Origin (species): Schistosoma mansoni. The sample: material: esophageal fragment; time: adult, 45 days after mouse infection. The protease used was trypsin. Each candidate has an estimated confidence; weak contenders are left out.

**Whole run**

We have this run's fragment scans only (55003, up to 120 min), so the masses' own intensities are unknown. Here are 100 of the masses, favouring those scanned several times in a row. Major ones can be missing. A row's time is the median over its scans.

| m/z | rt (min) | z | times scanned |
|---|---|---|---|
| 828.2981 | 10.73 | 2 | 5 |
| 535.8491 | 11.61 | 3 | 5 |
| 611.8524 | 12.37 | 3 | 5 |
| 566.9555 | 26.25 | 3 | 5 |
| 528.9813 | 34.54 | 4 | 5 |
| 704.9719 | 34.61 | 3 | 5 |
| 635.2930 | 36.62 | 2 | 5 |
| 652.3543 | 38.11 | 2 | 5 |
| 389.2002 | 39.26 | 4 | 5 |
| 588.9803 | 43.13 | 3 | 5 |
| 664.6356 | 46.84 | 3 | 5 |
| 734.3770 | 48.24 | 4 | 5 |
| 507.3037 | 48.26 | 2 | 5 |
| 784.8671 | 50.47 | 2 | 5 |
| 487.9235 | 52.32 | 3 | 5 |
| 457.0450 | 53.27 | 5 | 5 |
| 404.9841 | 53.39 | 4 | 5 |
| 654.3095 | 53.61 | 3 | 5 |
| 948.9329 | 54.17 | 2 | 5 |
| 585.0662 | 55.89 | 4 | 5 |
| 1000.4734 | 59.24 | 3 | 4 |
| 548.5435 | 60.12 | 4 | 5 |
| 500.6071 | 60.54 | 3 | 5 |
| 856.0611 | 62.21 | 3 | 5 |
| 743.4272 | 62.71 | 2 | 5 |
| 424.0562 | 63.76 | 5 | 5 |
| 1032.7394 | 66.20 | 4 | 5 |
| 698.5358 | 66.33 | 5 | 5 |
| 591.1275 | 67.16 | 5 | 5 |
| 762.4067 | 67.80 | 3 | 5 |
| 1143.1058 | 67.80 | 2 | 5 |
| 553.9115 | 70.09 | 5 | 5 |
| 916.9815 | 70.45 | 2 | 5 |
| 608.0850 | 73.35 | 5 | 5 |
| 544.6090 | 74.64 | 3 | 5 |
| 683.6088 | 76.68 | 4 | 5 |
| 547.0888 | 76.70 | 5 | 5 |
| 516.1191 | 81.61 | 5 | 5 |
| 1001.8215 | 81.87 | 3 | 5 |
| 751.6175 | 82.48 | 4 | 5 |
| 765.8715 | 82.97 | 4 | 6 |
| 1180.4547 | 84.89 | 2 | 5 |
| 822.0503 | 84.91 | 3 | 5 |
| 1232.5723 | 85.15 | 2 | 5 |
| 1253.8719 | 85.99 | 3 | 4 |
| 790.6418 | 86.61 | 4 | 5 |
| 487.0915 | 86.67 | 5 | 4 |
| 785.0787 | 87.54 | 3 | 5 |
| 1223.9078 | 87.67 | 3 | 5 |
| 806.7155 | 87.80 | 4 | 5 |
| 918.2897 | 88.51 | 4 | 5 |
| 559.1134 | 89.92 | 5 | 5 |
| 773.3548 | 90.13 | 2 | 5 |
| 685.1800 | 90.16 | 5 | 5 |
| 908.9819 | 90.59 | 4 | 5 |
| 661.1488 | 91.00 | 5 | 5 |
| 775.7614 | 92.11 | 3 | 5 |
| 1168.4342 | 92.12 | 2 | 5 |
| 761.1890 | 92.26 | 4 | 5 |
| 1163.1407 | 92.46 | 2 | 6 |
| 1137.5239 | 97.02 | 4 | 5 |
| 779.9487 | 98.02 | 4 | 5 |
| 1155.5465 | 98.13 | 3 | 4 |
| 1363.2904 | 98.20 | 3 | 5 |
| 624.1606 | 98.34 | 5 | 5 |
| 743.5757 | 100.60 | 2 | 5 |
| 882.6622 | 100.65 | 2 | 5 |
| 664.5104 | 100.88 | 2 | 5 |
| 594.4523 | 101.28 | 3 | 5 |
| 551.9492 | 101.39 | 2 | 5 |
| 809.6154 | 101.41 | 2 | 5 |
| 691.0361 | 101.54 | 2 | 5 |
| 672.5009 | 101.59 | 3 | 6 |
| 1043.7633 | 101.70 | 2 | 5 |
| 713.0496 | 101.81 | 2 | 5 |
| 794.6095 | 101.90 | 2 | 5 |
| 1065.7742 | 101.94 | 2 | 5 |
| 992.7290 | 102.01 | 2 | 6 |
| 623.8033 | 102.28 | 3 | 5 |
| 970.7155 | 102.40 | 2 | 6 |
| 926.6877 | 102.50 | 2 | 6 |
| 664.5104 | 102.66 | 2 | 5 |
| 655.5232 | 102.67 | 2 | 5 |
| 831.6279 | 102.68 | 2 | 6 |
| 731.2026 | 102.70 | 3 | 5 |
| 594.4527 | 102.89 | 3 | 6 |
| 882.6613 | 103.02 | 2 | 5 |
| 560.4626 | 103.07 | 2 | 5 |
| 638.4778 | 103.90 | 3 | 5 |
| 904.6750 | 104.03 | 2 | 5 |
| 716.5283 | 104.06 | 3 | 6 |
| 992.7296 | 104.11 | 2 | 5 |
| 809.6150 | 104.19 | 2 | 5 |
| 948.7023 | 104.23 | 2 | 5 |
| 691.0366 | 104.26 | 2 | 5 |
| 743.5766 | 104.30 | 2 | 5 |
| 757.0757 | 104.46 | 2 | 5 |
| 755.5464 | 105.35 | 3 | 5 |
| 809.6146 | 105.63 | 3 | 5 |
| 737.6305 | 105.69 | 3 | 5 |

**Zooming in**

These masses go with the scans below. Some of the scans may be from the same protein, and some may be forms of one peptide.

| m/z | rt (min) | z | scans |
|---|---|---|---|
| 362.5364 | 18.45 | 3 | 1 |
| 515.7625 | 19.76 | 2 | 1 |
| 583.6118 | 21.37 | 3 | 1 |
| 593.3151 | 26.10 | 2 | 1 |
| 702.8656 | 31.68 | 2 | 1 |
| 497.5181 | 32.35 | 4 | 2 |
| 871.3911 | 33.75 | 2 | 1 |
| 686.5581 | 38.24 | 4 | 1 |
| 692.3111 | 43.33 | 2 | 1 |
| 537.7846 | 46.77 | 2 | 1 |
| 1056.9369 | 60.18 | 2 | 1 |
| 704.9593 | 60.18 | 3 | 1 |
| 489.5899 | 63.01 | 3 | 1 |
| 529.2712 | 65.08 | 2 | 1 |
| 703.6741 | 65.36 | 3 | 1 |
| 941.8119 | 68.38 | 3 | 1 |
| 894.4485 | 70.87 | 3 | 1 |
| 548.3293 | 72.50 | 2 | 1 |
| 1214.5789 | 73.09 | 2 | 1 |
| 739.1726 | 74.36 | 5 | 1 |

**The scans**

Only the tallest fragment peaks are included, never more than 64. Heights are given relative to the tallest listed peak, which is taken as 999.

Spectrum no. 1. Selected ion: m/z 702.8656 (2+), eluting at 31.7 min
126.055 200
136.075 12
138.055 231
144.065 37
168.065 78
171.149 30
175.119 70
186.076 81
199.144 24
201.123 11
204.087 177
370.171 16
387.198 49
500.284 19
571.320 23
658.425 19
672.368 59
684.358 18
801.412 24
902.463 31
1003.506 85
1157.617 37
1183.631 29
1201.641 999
Ranking:
- VVTTETAIPDR with O-linked sugar of composition HexNAc1 (+203.079 Da); the site is not settled - 90%
Peak identities: 138.055 -> HexNAc fragment, 144.065 -> HexNAc fragment, 168.065 -> HexNAc-2H2O, 171.149 -> a2, 175.119 -> y1, 186.076 -> HexNAc-H2O, 199.144 -> b2, 201.123 -> internal VT, 204.087 -> HexNAc, 370.171 -> y3-17, 387.198 -> y3, 500.284 -> y4, 571.320 -> y5, 672.368 -> y6, 684.358 -> b7-18, 801.412 -> y7, 902.463 -> y8, 1003.506 -> y9, 1201.641 -> Y0

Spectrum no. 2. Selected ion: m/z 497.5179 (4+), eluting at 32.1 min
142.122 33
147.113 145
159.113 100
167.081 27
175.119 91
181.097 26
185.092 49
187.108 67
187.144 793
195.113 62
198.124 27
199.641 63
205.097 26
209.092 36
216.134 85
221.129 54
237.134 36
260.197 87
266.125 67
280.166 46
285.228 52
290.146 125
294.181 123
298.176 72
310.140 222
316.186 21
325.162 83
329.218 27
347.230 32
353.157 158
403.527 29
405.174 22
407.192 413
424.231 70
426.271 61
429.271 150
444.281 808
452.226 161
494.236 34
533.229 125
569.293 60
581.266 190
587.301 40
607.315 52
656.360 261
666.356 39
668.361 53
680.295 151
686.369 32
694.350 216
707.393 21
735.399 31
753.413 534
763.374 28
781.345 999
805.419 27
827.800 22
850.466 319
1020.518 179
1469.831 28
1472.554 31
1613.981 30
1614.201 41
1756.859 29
Ranking:
- VSGAHVEISKEPPPDPSIK - 99%
Peak identities: 147.113 -> y1, 159.113 -> a2, 187.108 -> b2, 216.134 -> a3, 260.197 -> y2, 266.125 -> internal GAH, 280.166 -> internal PSI-18, 298.176 -> internal PSI, 310.140 -> internal PPD, 329.218 -> y3-18, 347.230 -> y3, 353.157 -> internal SGAH, 407.192 -> internal PPPD, 424.231 -> a5, 426.271 -> y4-18, 444.281 -> y4, 452.226 -> b5, 569.293 -> b11^2, 656.360 -> y6, 666.356 -> b13^2, 735.399 -> y7-18, 753.413 -> y7, 850.466 -> y8
Likely co-fragmented peptide: TITFQDDR, 2+, precursor 498.24. Ions: 175.119 -> y1, 290.146 -> y2, 316.186 -> b3, 405.174 -> y3, 533.229 -> y4, 680.295 -> y5, 781.345 -> y6

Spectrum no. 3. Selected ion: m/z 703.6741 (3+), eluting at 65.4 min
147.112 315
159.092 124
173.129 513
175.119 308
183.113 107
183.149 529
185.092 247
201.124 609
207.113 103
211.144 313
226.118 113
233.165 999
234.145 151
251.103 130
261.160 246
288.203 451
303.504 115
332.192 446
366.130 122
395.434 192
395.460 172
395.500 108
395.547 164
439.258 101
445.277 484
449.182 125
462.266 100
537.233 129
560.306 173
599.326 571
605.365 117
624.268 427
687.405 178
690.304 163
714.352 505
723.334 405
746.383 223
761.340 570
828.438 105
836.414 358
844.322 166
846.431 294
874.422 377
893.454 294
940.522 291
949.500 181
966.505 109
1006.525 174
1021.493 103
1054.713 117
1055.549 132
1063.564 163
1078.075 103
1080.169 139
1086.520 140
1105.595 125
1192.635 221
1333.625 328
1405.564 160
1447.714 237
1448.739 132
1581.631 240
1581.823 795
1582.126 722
Ranking:
- SDYSPIIDYDLIDHISSR - 90%
Peak identities: 175.119 -> y1, 366.130 -> b3, 462.266 -> y4, 599.326 -> y5, 714.352 -> y6, 940.522 -> y8, 1055.549 -> y9

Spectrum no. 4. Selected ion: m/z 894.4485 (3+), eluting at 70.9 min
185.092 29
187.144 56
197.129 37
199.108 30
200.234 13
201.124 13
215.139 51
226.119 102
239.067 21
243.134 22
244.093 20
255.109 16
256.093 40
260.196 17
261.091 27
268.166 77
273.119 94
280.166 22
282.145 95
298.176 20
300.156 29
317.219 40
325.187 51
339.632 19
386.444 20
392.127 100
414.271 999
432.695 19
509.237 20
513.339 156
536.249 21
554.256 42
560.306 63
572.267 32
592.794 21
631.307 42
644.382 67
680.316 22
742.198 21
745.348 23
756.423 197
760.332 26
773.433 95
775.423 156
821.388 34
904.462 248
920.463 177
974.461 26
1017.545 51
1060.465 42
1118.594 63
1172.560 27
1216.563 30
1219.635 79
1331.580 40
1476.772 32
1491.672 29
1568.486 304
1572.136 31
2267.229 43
Ranking:
- NGTPTTPAYNSTGSITTIEMMVPGLK - 90%
Peak identities: 187.144 -> internal IT-28, 197.129 -> internal VP, 199.108 -> internal TP, 201.124 -> internal SI, 215.139 -> internal IT, 243.134 -> internal IE, 255.109 -> b3-18, 256.093 -> b3-17, 260.196 -> y2, 261.091 -> internal EM, 268.166 -> internal PGL, 273.119 -> b3, 282.145 -> internal TPT-18, 300.156 -> internal TPT, 317.219 -> y3, 414.271 -> y4, 513.339 -> y5, 554.256 -> b6-18, 572.267 -> b6, 631.307 -> internal PTTPAY, 644.382 -> y6, 775.423 -> y7, 904.462 -> y8, 1017.545 -> y9, 1118.594 -> y10, 1219.635 -> y11, 1331.580 -> b14-18, 1476.772 -> y14

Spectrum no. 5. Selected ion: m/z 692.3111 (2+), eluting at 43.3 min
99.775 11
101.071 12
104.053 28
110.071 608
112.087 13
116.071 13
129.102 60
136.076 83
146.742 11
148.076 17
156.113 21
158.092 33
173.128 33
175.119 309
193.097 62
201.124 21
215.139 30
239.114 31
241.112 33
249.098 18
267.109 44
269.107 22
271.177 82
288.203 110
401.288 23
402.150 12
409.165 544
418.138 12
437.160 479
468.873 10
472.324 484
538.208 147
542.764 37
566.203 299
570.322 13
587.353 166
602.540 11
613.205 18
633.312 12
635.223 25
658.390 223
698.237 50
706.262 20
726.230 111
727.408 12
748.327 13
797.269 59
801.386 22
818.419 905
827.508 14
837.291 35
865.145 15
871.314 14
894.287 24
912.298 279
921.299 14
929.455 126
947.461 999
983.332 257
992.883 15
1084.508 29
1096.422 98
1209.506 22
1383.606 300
Ranking:
- (-17.03)-QGMHEC(+57.02)ADAILR - 99%
Peak identities: 101.071 -> Q immonium, 104.053 -> M immonium, 110.071 -> H immonium, 112.087 -> R-17 immonium, 158.092 -> y1-17, 175.119 -> y1, 239.114 -> internal HE-28, 241.112 -> internal MH-28, 249.098 -> internal HE-18, 267.109 -> internal HE, 269.107 -> internal MH, 271.177 -> y2-17, 288.203 -> y2, 401.288 -> y3, 409.165 -> a4, 418.138 -> internal C(+57.02)ADA, 437.160 -> b4, 472.324 -> y4, 538.208 -> a5, 542.764 -> y9^2, 566.203 -> b5, 570.322 -> y5-17, 587.353 -> y5, 658.390 -> y6, 698.237 -> a6, 726.230 -> b6, 797.269 -> b7, 801.386 -> y7-17, 818.419 -> y7, 894.287 -> b8-18, 912.298 -> b8, 929.455 -> y8-18, 947.461 -> y8, 983.332 -> b9, 1096.422 -> b10, 1209.506 -> b11, 1383.606 -> precursor

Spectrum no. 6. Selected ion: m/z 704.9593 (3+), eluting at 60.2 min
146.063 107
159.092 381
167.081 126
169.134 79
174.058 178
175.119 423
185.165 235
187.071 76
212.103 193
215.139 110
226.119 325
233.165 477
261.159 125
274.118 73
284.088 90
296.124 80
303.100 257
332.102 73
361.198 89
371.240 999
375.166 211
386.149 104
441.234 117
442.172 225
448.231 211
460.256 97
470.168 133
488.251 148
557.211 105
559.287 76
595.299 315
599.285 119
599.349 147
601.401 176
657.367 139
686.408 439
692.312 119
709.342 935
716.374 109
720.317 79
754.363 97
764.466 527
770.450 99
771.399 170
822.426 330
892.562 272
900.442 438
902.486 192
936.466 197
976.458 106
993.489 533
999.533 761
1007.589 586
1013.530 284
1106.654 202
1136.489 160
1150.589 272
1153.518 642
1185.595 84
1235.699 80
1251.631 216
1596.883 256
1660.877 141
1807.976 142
Ranking:
- EGDWSC(+57.02)PQC(+57.02)GNINFSWR - 99%
Peak identities: 159.092 -> W immonium, 175.119 -> y1, 187.071 -> b2, 284.088 -> b3-18, 332.102 -> internal C(+57.02)GN, 361.198 -> y2, 386.149 -> internal C(+57.02)PQ, 448.231 -> y3, 470.168 -> b4-18, 557.211 -> internal PQC(+57.02)GN, 595.299 -> y4, 692.312 -> y5-17, 709.342 -> y5, 822.426 -> y6, 936.466 -> y7, 976.458 -> y8-17, 993.489 -> y8, 1136.489 -> y9-17, 1153.518 -> y9
Likely co-fragmented peptide: IVPYNLAGVGEPSEPTELVK, 3+, precursor 704.71. Ions: 686.408 -> y6, 902.486 -> y8, 999.533 -> y9, 1185.595 -> y11

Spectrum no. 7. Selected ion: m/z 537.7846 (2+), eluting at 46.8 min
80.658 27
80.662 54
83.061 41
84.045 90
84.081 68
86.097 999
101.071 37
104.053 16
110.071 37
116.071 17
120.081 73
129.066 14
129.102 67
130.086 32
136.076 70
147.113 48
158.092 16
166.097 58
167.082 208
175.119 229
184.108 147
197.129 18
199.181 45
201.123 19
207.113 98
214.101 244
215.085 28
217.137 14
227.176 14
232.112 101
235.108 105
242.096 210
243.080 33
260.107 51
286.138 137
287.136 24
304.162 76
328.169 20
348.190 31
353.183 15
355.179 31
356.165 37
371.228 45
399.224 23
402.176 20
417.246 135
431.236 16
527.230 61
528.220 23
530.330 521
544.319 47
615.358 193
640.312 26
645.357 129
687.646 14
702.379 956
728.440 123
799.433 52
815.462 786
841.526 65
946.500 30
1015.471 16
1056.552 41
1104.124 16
Ranking:
- QMIGDIIER - 99%
Peak identities: 84.045 -> E-18 immonium, 86.097 -> L/I immonium, 101.071 -> a1, 104.053 -> M immonium, 158.092 -> y1-17, 175.119 -> y1, 199.181 -> internal II-28, 227.176 -> internal II, 232.112 -> a2, 242.096 -> b2-18, 243.080 -> b2-17, 260.107 -> b2, 286.138 -> internal IGD, 287.136 -> y2-17, 304.162 -> y2, 355.179 -> b3-18, 356.165 -> b3-17, 399.224 -> internal IGDI, 417.246 -> y3, 527.230 -> b5-18, 530.330 -> y4, 640.312 -> b6-18, 645.357 -> y5, 702.379 -> y6, 815.462 -> y7, 946.500 -> y8
Likely co-fragmented peptide: AYLIALQQR, 2+, precursor 538.32. Ions: 235.108 -> b2, 348.190 -> b3, 431.236 -> y3, 544.319 -> y4, 615.358 -> y5, 728.440 -> y6, 841.526 -> y7

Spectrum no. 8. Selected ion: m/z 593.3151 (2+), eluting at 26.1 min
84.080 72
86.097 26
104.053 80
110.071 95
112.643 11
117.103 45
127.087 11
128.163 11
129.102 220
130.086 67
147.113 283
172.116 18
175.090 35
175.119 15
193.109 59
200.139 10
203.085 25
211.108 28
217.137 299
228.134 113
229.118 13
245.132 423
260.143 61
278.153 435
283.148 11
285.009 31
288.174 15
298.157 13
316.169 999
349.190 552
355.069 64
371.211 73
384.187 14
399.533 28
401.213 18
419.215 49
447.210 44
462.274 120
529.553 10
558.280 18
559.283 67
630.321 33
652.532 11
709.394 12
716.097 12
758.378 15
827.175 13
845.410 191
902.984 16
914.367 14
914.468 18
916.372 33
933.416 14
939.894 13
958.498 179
Ranking:
- VQISQAGTPER - 90%
Peak identities: 86.097 -> L/I immonium, 175.119 -> y1, 200.139 -> a2, 211.108 -> b2-17, 228.134 -> b2, 384.187 -> y3-17, 401.213 -> y3, 559.283 -> y5, 630.321 -> y6, 758.378 -> y7, 845.410 -> y8, 958.498 -> y9

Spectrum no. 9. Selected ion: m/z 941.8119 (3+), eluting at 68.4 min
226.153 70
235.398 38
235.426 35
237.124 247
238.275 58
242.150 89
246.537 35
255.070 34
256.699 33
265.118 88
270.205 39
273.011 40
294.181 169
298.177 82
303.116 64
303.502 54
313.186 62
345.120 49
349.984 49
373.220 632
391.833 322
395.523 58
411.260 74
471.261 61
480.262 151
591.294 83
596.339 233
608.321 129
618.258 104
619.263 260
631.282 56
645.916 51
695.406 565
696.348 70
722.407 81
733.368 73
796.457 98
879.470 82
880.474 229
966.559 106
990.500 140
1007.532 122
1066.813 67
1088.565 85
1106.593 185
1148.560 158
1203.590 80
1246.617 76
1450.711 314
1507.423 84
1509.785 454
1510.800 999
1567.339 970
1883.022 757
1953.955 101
Ranking:
- GIPKGEALVTYEDPSC(+57.02)VQSAIQWFK - 90%
Peak identities: 294.181 -> y2, 480.262 -> y3, 591.294 -> y4-17, 608.321 -> y4, 879.470 -> y7, 966.559 -> b10, 990.500 -> y8-17, 1007.532 -> y8, 1106.593 -> y9, 1450.711 -> y12

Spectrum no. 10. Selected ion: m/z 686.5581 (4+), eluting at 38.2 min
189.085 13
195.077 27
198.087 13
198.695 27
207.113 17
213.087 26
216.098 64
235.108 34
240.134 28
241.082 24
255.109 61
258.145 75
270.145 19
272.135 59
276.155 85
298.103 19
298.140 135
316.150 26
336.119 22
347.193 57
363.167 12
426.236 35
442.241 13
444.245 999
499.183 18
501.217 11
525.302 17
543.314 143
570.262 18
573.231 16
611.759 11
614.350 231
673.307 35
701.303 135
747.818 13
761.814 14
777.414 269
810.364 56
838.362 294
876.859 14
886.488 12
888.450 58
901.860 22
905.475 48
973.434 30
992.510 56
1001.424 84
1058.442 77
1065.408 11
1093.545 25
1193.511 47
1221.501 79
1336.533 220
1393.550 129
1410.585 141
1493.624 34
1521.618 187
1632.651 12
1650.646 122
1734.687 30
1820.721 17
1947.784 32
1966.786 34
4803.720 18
Ranking:
- DRPGGSMHYGYDGQETSQYAVPAEK - 99%
Peak identities: 189.085 -> internal TS, 198.087 -> internal SQ-18, 207.113 -> internal YA-28, 216.098 -> internal SQ, 235.108 -> internal YA, 255.109 -> b2-17, 258.145 -> y2-18, 272.135 -> b2, 276.155 -> y2, 298.140 -> internal PAE, 336.119 -> internal GYD, 347.193 -> y3, 363.167 -> internal QYA, 426.236 -> y4-18, 444.245 -> y4, 499.183 -> internal YGYD, 501.217 -> b9^2, 525.302 -> y5-18, 543.314 -> y5, 570.262 -> b6, 614.350 -> y6, 673.307 -> a7, 701.303 -> b7, 777.414 -> y7, 810.364 -> a8, 838.362 -> b8, 888.450 -> y8-17, 905.475 -> y8, 973.434 -> a9, 992.510 -> y9, 1001.424 -> b9, 1058.442 -> b10, 1093.545 -> y10, 1193.511 -> a11, 1221.501 -> b11, 1336.533 -> b12, 1393.550 -> b13, 1493.624 -> a14, 1521.618 -> b14, 1632.651 -> b15-18, 1650.646 -> b15, 1734.687 -> b16-17, 1820.721 -> b17-18, 1966.786 -> b18

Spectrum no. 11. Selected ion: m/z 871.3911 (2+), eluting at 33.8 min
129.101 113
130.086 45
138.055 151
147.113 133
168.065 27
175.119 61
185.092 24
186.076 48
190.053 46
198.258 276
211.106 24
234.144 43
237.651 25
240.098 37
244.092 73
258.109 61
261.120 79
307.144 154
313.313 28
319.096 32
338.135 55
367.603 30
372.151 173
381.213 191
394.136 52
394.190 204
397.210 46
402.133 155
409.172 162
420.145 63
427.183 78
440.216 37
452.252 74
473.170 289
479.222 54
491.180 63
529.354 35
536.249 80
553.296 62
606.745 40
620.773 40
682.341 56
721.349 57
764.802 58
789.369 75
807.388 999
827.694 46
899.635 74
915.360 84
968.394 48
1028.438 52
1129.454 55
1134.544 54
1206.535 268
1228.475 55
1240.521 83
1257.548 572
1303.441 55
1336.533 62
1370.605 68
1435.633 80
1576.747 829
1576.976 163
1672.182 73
Ranking:
- GGEQITQLQNDTQC(+57.02)K with a sodium ion in place of a proton (+21.982 Da) (unlocalised) - 90%
Peak identities: 129.101 -> y1-18, 130.086 -> y1-17, 147.113 -> y1, 244.092 -> b3, 307.144 -> y2, 372.151 -> b4, 536.249 -> y4, 915.360 -> y7, 1028.438 -> y8, 1206.535 -> b11, 1240.521 -> y10-17, 1257.548 -> y10, 1435.633 -> b13

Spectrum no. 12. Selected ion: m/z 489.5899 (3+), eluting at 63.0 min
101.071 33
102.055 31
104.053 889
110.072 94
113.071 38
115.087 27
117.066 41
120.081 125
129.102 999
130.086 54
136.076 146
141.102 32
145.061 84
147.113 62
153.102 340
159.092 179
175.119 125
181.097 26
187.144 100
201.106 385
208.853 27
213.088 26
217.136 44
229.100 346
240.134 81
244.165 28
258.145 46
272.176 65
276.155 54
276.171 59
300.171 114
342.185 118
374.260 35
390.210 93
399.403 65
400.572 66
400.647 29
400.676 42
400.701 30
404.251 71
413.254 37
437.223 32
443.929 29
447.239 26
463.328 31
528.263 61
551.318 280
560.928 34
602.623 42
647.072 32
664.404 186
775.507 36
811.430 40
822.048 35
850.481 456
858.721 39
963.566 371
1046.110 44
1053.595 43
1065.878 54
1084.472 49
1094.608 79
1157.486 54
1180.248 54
Ranking:
- SGMPMIWIFKEK - 99%
Peak identities: 102.055 -> E immonium, 104.053 -> M immonium, 117.066 -> a2, 120.081 -> F immonium, 129.102 -> y1-18, 130.086 -> y1-17, 145.061 -> b2, 147.113 -> y1, 159.092 -> W immonium, 201.106 -> internal MP-28, 229.100 -> internal MP, 258.145 -> y2-18, 272.176 -> internal IW-28, 276.155 -> y2, 276.171 -> internal FK, 300.171 -> internal IW, 342.185 -> internal PMI, 404.251 -> y3, 413.254 -> internal IWI, 447.239 -> internal WIF, 528.263 -> internal PMIW, 551.318 -> y4, 664.404 -> y5, 850.481 -> y6, 963.566 -> y7, 1094.608 -> y8

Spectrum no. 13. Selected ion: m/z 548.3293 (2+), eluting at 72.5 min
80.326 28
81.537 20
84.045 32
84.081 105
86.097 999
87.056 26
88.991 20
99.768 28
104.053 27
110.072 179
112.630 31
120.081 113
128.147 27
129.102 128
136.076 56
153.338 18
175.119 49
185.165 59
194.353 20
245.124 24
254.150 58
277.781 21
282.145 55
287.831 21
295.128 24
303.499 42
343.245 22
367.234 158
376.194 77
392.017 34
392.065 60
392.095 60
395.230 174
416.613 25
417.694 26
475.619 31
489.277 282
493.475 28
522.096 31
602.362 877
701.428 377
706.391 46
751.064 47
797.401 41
Ranking:
- (-17.03)-QAVLVLINSR - 99%
Peak identities: 84.045 -> a1, 86.097 -> L/I immonium, 87.056 -> N immonium, 175.119 -> y1, 245.124 -> y2-17, 254.150 -> a3, 282.145 -> b3, 367.234 -> a4, 376.194 -> y3, 395.230 -> b4, 489.277 -> y4, 602.362 -> y5, 701.428 -> y6

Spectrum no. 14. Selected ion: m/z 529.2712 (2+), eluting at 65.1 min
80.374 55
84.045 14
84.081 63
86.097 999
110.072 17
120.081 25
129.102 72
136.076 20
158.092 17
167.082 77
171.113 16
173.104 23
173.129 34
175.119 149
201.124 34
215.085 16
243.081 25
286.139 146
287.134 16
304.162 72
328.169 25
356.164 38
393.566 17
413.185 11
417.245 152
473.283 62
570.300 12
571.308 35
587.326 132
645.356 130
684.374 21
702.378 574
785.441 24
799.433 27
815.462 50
Against scan 7, the neutral mass is about 17.03 Da lighter. The peaks in common include that scan's y1, y2, y3, y5, y6 and y7. Shifted by that mass: that scan's b2 to 243.081.
Ranking:
- (-17.03)-QMIGDIIER - 99%
Peak identities: 84.045 -> a1, 86.097 -> L/I immonium, 158.092 -> y1-17, 171.113 -> internal IG, 175.119 -> y1, 215.085 -> a2, 243.081 -> b2, 286.139 -> internal IGD, 287.134 -> y2-17, 304.162 -> y2, 328.169 -> a3, 356.164 -> b3, 413.185 -> b4, 417.245 -> y3, 645.356 -> y5, 684.374 -> y6-18, 702.378 -> y6, 815.462 -> y7

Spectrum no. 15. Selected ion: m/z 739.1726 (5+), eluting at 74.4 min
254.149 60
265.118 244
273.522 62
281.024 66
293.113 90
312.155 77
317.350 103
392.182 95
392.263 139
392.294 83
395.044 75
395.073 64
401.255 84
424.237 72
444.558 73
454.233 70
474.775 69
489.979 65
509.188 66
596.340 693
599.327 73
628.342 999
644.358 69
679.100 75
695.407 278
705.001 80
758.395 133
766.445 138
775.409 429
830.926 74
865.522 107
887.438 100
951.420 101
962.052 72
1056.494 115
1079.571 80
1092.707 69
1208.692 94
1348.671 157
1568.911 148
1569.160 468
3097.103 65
Ranking:
- GIPKGEALVTYEDPSC(+57.02)VQSAIQWFKEHEFLGR - 60%
Peak identities: 474.775 -> b10-18^2, 758.395 -> y6, 766.445 -> b8, 830.926 -> y13^2, 865.522 -> b9, 887.438 -> y7, 1348.671 -> y10

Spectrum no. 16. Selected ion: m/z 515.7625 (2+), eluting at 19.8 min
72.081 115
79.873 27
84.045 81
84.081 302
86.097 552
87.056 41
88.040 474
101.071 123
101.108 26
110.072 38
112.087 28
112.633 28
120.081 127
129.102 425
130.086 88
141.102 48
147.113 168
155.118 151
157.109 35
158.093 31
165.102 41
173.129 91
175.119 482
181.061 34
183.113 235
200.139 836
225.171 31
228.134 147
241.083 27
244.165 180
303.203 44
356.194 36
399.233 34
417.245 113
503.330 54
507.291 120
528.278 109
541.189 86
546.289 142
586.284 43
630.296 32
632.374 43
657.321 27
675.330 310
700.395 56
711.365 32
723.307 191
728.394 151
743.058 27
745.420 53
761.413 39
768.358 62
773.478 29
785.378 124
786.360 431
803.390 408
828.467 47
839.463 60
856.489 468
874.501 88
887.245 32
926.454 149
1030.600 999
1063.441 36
Ranking:
- NLQEENGVK - 99%
Peak identities: 72.081 -> V immonium, 84.045 -> E-18 immonium, 84.081 -> K-17 immonium, 86.097 -> L/I immonium, 87.056 -> a1, 101.071 -> Q immonium, 101.108 -> K immonium, 129.102 -> y1-18, 130.086 -> y1-17, 147.113 -> y1, 200.139 -> a2, 228.134 -> b2, 303.203 -> y3, 356.194 -> b3, 417.245 -> y4, 528.278 -> y5-18, 546.289 -> y5, 657.321 -> y6-18, 675.330 -> y6, 785.378 -> y7-18, 786.360 -> y7-17, 803.390 -> y7
Likely co-fragmented peptide: RLEESLKR, 2+, precursor 515.80. Ions: 175.119 -> y1, 399.233 -> b3, 503.330 -> y4, 632.374 -> y5, 728.394 -> b6, 761.413 -> y6, 856.489 -> b7, 874.501 -> y7

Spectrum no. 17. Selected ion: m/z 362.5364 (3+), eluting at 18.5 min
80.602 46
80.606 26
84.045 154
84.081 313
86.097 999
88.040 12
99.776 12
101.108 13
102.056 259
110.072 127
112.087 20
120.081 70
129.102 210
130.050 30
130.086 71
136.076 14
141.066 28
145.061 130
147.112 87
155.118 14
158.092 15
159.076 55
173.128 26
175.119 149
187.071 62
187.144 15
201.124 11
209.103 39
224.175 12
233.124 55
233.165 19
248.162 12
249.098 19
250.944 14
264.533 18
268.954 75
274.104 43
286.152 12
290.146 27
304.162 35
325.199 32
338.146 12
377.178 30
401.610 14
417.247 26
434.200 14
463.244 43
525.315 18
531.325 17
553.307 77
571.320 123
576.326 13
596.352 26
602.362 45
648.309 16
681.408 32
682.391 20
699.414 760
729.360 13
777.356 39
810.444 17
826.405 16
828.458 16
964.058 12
Ranking:
- ISGEPARVEK - 99%
Peak identities: 84.045 -> E-18 immonium, 84.081 -> K-17 immonium, 86.097 -> L/I immonium, 101.108 -> K immonium, 102.056 -> E immonium, 112.087 -> R-17 immonium, 129.102 -> y1-18, 130.086 -> y1-17, 145.061 -> internal SG, 147.112 -> y1, 159.076 -> internal GE-28, 173.128 -> a2, 187.071 -> internal GE, 201.124 -> b2, 274.104 -> internal SGE, 325.199 -> internal PAR, 531.325 -> y4, 553.307 -> internal PARVE, 602.362 -> y5, 681.408 -> y6-18, 682.391 -> y6-17, 699.414 -> y6, 810.444 -> b8, 828.458 -> y7

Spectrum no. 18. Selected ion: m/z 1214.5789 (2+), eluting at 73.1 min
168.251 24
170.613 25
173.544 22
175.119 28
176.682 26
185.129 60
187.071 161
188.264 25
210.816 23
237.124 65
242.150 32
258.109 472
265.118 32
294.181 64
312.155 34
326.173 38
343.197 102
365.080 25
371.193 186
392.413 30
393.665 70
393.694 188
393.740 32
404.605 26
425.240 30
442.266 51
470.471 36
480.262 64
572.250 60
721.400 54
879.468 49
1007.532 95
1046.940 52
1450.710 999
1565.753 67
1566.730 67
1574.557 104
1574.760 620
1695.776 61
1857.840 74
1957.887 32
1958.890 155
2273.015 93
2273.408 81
Relative to scan 9, this peptide measures about 395.27 Da lighter. Recurring here: scan 9's y2, y3, y7, y8 and y12.
Ranking:
- GEALVTYEDPSC(+57.02)VQSAIQWFK - 99%
Peak identities: 185.129 -> internal AL, 187.071 -> b2, 237.124 -> internal TY-28, 242.150 -> internal IQ, 258.109 -> b3, 265.118 -> internal TY, 294.181 -> y2, 343.197 -> a4, 371.193 -> b4, 480.262 -> y3, 572.250 -> internal PSC(+57.02)VQ, 721.400 -> y5, 879.468 -> y7, 1007.532 -> y8, 1450.710 -> y12, 1565.753 -> y13, 1857.840 -> y15, 1958.890 -> y16

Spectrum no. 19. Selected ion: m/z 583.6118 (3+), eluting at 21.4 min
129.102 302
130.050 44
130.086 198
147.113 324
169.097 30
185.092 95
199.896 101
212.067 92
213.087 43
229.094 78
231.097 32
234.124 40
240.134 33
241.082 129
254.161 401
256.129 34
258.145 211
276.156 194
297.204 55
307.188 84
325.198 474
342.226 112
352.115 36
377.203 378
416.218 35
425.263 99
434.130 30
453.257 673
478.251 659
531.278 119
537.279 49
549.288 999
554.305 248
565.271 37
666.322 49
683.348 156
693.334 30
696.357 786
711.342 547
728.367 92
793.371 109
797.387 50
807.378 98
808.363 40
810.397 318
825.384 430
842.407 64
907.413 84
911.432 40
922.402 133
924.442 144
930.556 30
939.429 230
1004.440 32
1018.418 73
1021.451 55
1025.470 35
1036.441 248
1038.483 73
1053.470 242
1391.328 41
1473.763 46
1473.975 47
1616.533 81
Ranking:
- RPAQEENNNFATTEK - 99%
Peak identities: 129.102 -> y1-18, 130.086 -> y1-17, 147.113 -> y1, 169.097 -> internal PA, 213.087 -> internal TE-18, 229.094 -> internal NN, 231.097 -> internal TE, 254.161 -> b2, 258.145 -> y2-18, 276.156 -> y2, 297.204 -> a3, 307.188 -> b3-18, 325.198 -> b3, 377.203 -> y3, 425.263 -> a4, 453.257 -> b4, 478.251 -> y4, 531.278 -> y5-18, 549.288 -> y5, 565.271 -> b5-17, 683.348 -> a6, 693.334 -> b6-18, 696.357 -> y6, 711.342 -> b6, 793.371 -> y7-17, 797.387 -> a7, 807.378 -> b7-18, 808.363 -> b7-17, 810.397 -> y7, 825.384 -> b7, 907.413 -> y8-17, 911.432 -> a8, 922.402 -> b8-17, 924.442 -> y8, 939.429 -> b8, 1021.451 -> y9-17, 1025.470 -> a9, 1036.441 -> b9-17, 1038.483 -> y9, 1053.470 -> b9

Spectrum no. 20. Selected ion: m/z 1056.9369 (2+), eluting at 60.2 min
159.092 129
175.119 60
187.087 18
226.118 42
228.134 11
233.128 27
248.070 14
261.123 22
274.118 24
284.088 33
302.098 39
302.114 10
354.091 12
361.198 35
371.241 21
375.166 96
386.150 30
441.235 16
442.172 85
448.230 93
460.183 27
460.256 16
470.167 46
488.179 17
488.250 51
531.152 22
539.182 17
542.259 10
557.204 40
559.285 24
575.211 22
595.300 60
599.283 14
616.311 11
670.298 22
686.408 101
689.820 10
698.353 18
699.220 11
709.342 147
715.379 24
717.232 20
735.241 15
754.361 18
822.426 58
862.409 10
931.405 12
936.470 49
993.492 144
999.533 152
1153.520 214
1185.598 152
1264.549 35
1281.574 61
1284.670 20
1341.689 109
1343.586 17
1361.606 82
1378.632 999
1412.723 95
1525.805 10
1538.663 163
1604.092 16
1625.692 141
The same neutral mass as scan 6, in a different charge state and at about the same time. Shared peaks include scan 6's y2, y3, y4, y5, y6, y7, y8 and y9.
Ranking:
- EGDWSC(+57.02)PQC(+57.02)GNINFSWR - 99%
Peak identities: 159.092 -> W immonium, 175.119 -> y1, 226.118 -> internal PQ, 228.134 -> internal NI, 248.070 -> internal SC(+57.02), 274.118 -> internal WS, 284.088 -> b3-18, 302.098 -> b3, 302.114 -> internal DW, 361.198 -> y2, 386.150 -> internal C(+57.02)PQ, 448.230 -> y3, 460.183 -> a4, 470.167 -> b4-18, 488.179 -> b4, 557.204 -> b5-18, 575.211 -> b5, 595.300 -> y4, 670.298 -> internal PQC(+57.02)GNI, 689.820 -> y11^2, 709.342 -> y5, 717.232 -> b6-18, 735.241 -> b6, 822.426 -> y6, 936.470 -> y7, 993.492 -> y8, 1153.520 -> y9, 1264.549 -> y10-17, 1281.574 -> y10, 1361.606 -> y11-17, 1378.632 -> y11, 1538.663 -> y12, 1625.692 -> y13
Likely co-fragmented peptide: IVPYNLAGVGEPSEPTELVK, 2+, precursor 1056.56. Ions: 686.408 -> y6, 999.533 -> y9, 1185.598 -> y11, 1284.670 -> y12, 1341.689 -> y13, 1412.723 -> y14, 1525.805 -> y15

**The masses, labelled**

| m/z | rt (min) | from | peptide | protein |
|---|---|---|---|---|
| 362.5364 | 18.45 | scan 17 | ISGEPARVEK | Putative far upstream (Fuse) binding protein (G4VQS9) |
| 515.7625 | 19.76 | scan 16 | NLQEENGVK | Putative far upstream (Fuse) binding protein (G4VQS9) |
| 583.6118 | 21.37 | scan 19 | RPAQEENNNFATTEK | Putative far upstream (Fuse) binding protein (G4VQS9) |
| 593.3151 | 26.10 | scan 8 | VQISQAGTPER | Putative far upstream (Fuse) binding protein (G4VQS9) |
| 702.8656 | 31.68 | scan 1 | VVTTETAIPDR and O-linked sugar of composition HexNAc1 (+203.079 Da), position not fixed by the fragments | Putative far upstream (Fuse) binding protein (G4VQS9) |
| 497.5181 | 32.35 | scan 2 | VSGAHVEISKEPPPDPSIK | Putative far upstream (Fuse) binding protein (G4VQS9) |
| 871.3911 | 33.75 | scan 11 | GGEQITQLQNDTQC(+57.02)K, carrying a sodium ion in place of a proton (+21.982 Da) at an undetermined site | Putative far upstream (Fuse) binding protein (G4VQS9) |
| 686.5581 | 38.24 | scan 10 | DRPGGSMHYGYDGQETSQYAVPAEK | Putative far upstream (Fuse) binding protein (G4VQS9) |
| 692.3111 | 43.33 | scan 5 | (-17.03)-QGMHEC(+57.02)ADAILR | Putative far upstream (Fuse) binding protein (G4VQS9) |
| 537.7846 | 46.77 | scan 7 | QMIGDIIER | Putative far upstream (Fuse) binding protein (G4VQS9) |
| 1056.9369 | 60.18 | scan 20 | EGDWSC(+57.02)PQC(+57.02)GNINFSWR | Fusion; RNA binding protein, putative (G4LVS7) |
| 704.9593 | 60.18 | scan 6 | EGDWSC(+57.02)PQC(+57.02)GNINFSWR | Fusion; RNA binding protein, putative (G4LVS7) |
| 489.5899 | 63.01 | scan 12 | SGMPMIWIFKEK | Fusion; RNA binding protein, putative (G4LVS7) |
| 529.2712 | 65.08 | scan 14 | (-17.03)-QMIGDIIER | Putative far upstream (Fuse) binding protein (G4VQS9) |
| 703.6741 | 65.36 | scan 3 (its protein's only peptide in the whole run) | SDYSPIIDYDLIDHISSR | isoleucine--tRNA ligase (A0A3Q0KLJ7) (rests on one peptide) |
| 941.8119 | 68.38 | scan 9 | GIPKGEALVTYEDPSC(+57.02)VQSAIQWFK | Fusion; RNA binding protein, putative (G4LVS7) |
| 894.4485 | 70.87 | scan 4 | NGTPTTPAYNSTGSITTIEMMVPGLK | Putative far upstream (Fuse) binding protein (G4VQS9) |
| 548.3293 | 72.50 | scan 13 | (-17.03)-QAVLVLINSR | Putative far upstream (Fuse) binding protein (G4VQS9) |
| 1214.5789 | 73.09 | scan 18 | GEALVTYEDPSC(+57.02)VQSAIQWFK | Fusion; RNA binding protein, putative (G4LVS7) |
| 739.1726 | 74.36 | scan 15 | GIPKGEALVTYEDPSC(+57.02)VQSAIQWFKEHEFLGR (uncertain) | Fusion; RNA binding protein, putative (G4LVS7), if the peptide is right |

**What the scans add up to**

- Scans 1, 2, 4, 5, 7, 8, 10, 11, 13, 14, 16, 17 and 19: 12 peptides of Putative far upstream (Fuse) binding protein (G4VQS9). These scans cover residues 40-54, 98-108, 117-142, 158-166, 170-195, 209-217, 236-245, 248-282, 300-318 and 409-420 of its 530 residues.
- Scans 6, 9, 12, 18 and 20: 4 peptides of Fusion; RNA binding protein, putative (G4LVS7). These scans cover residues 250-286 and 415-431 of its 519 residues. Scan 15 may belong here too.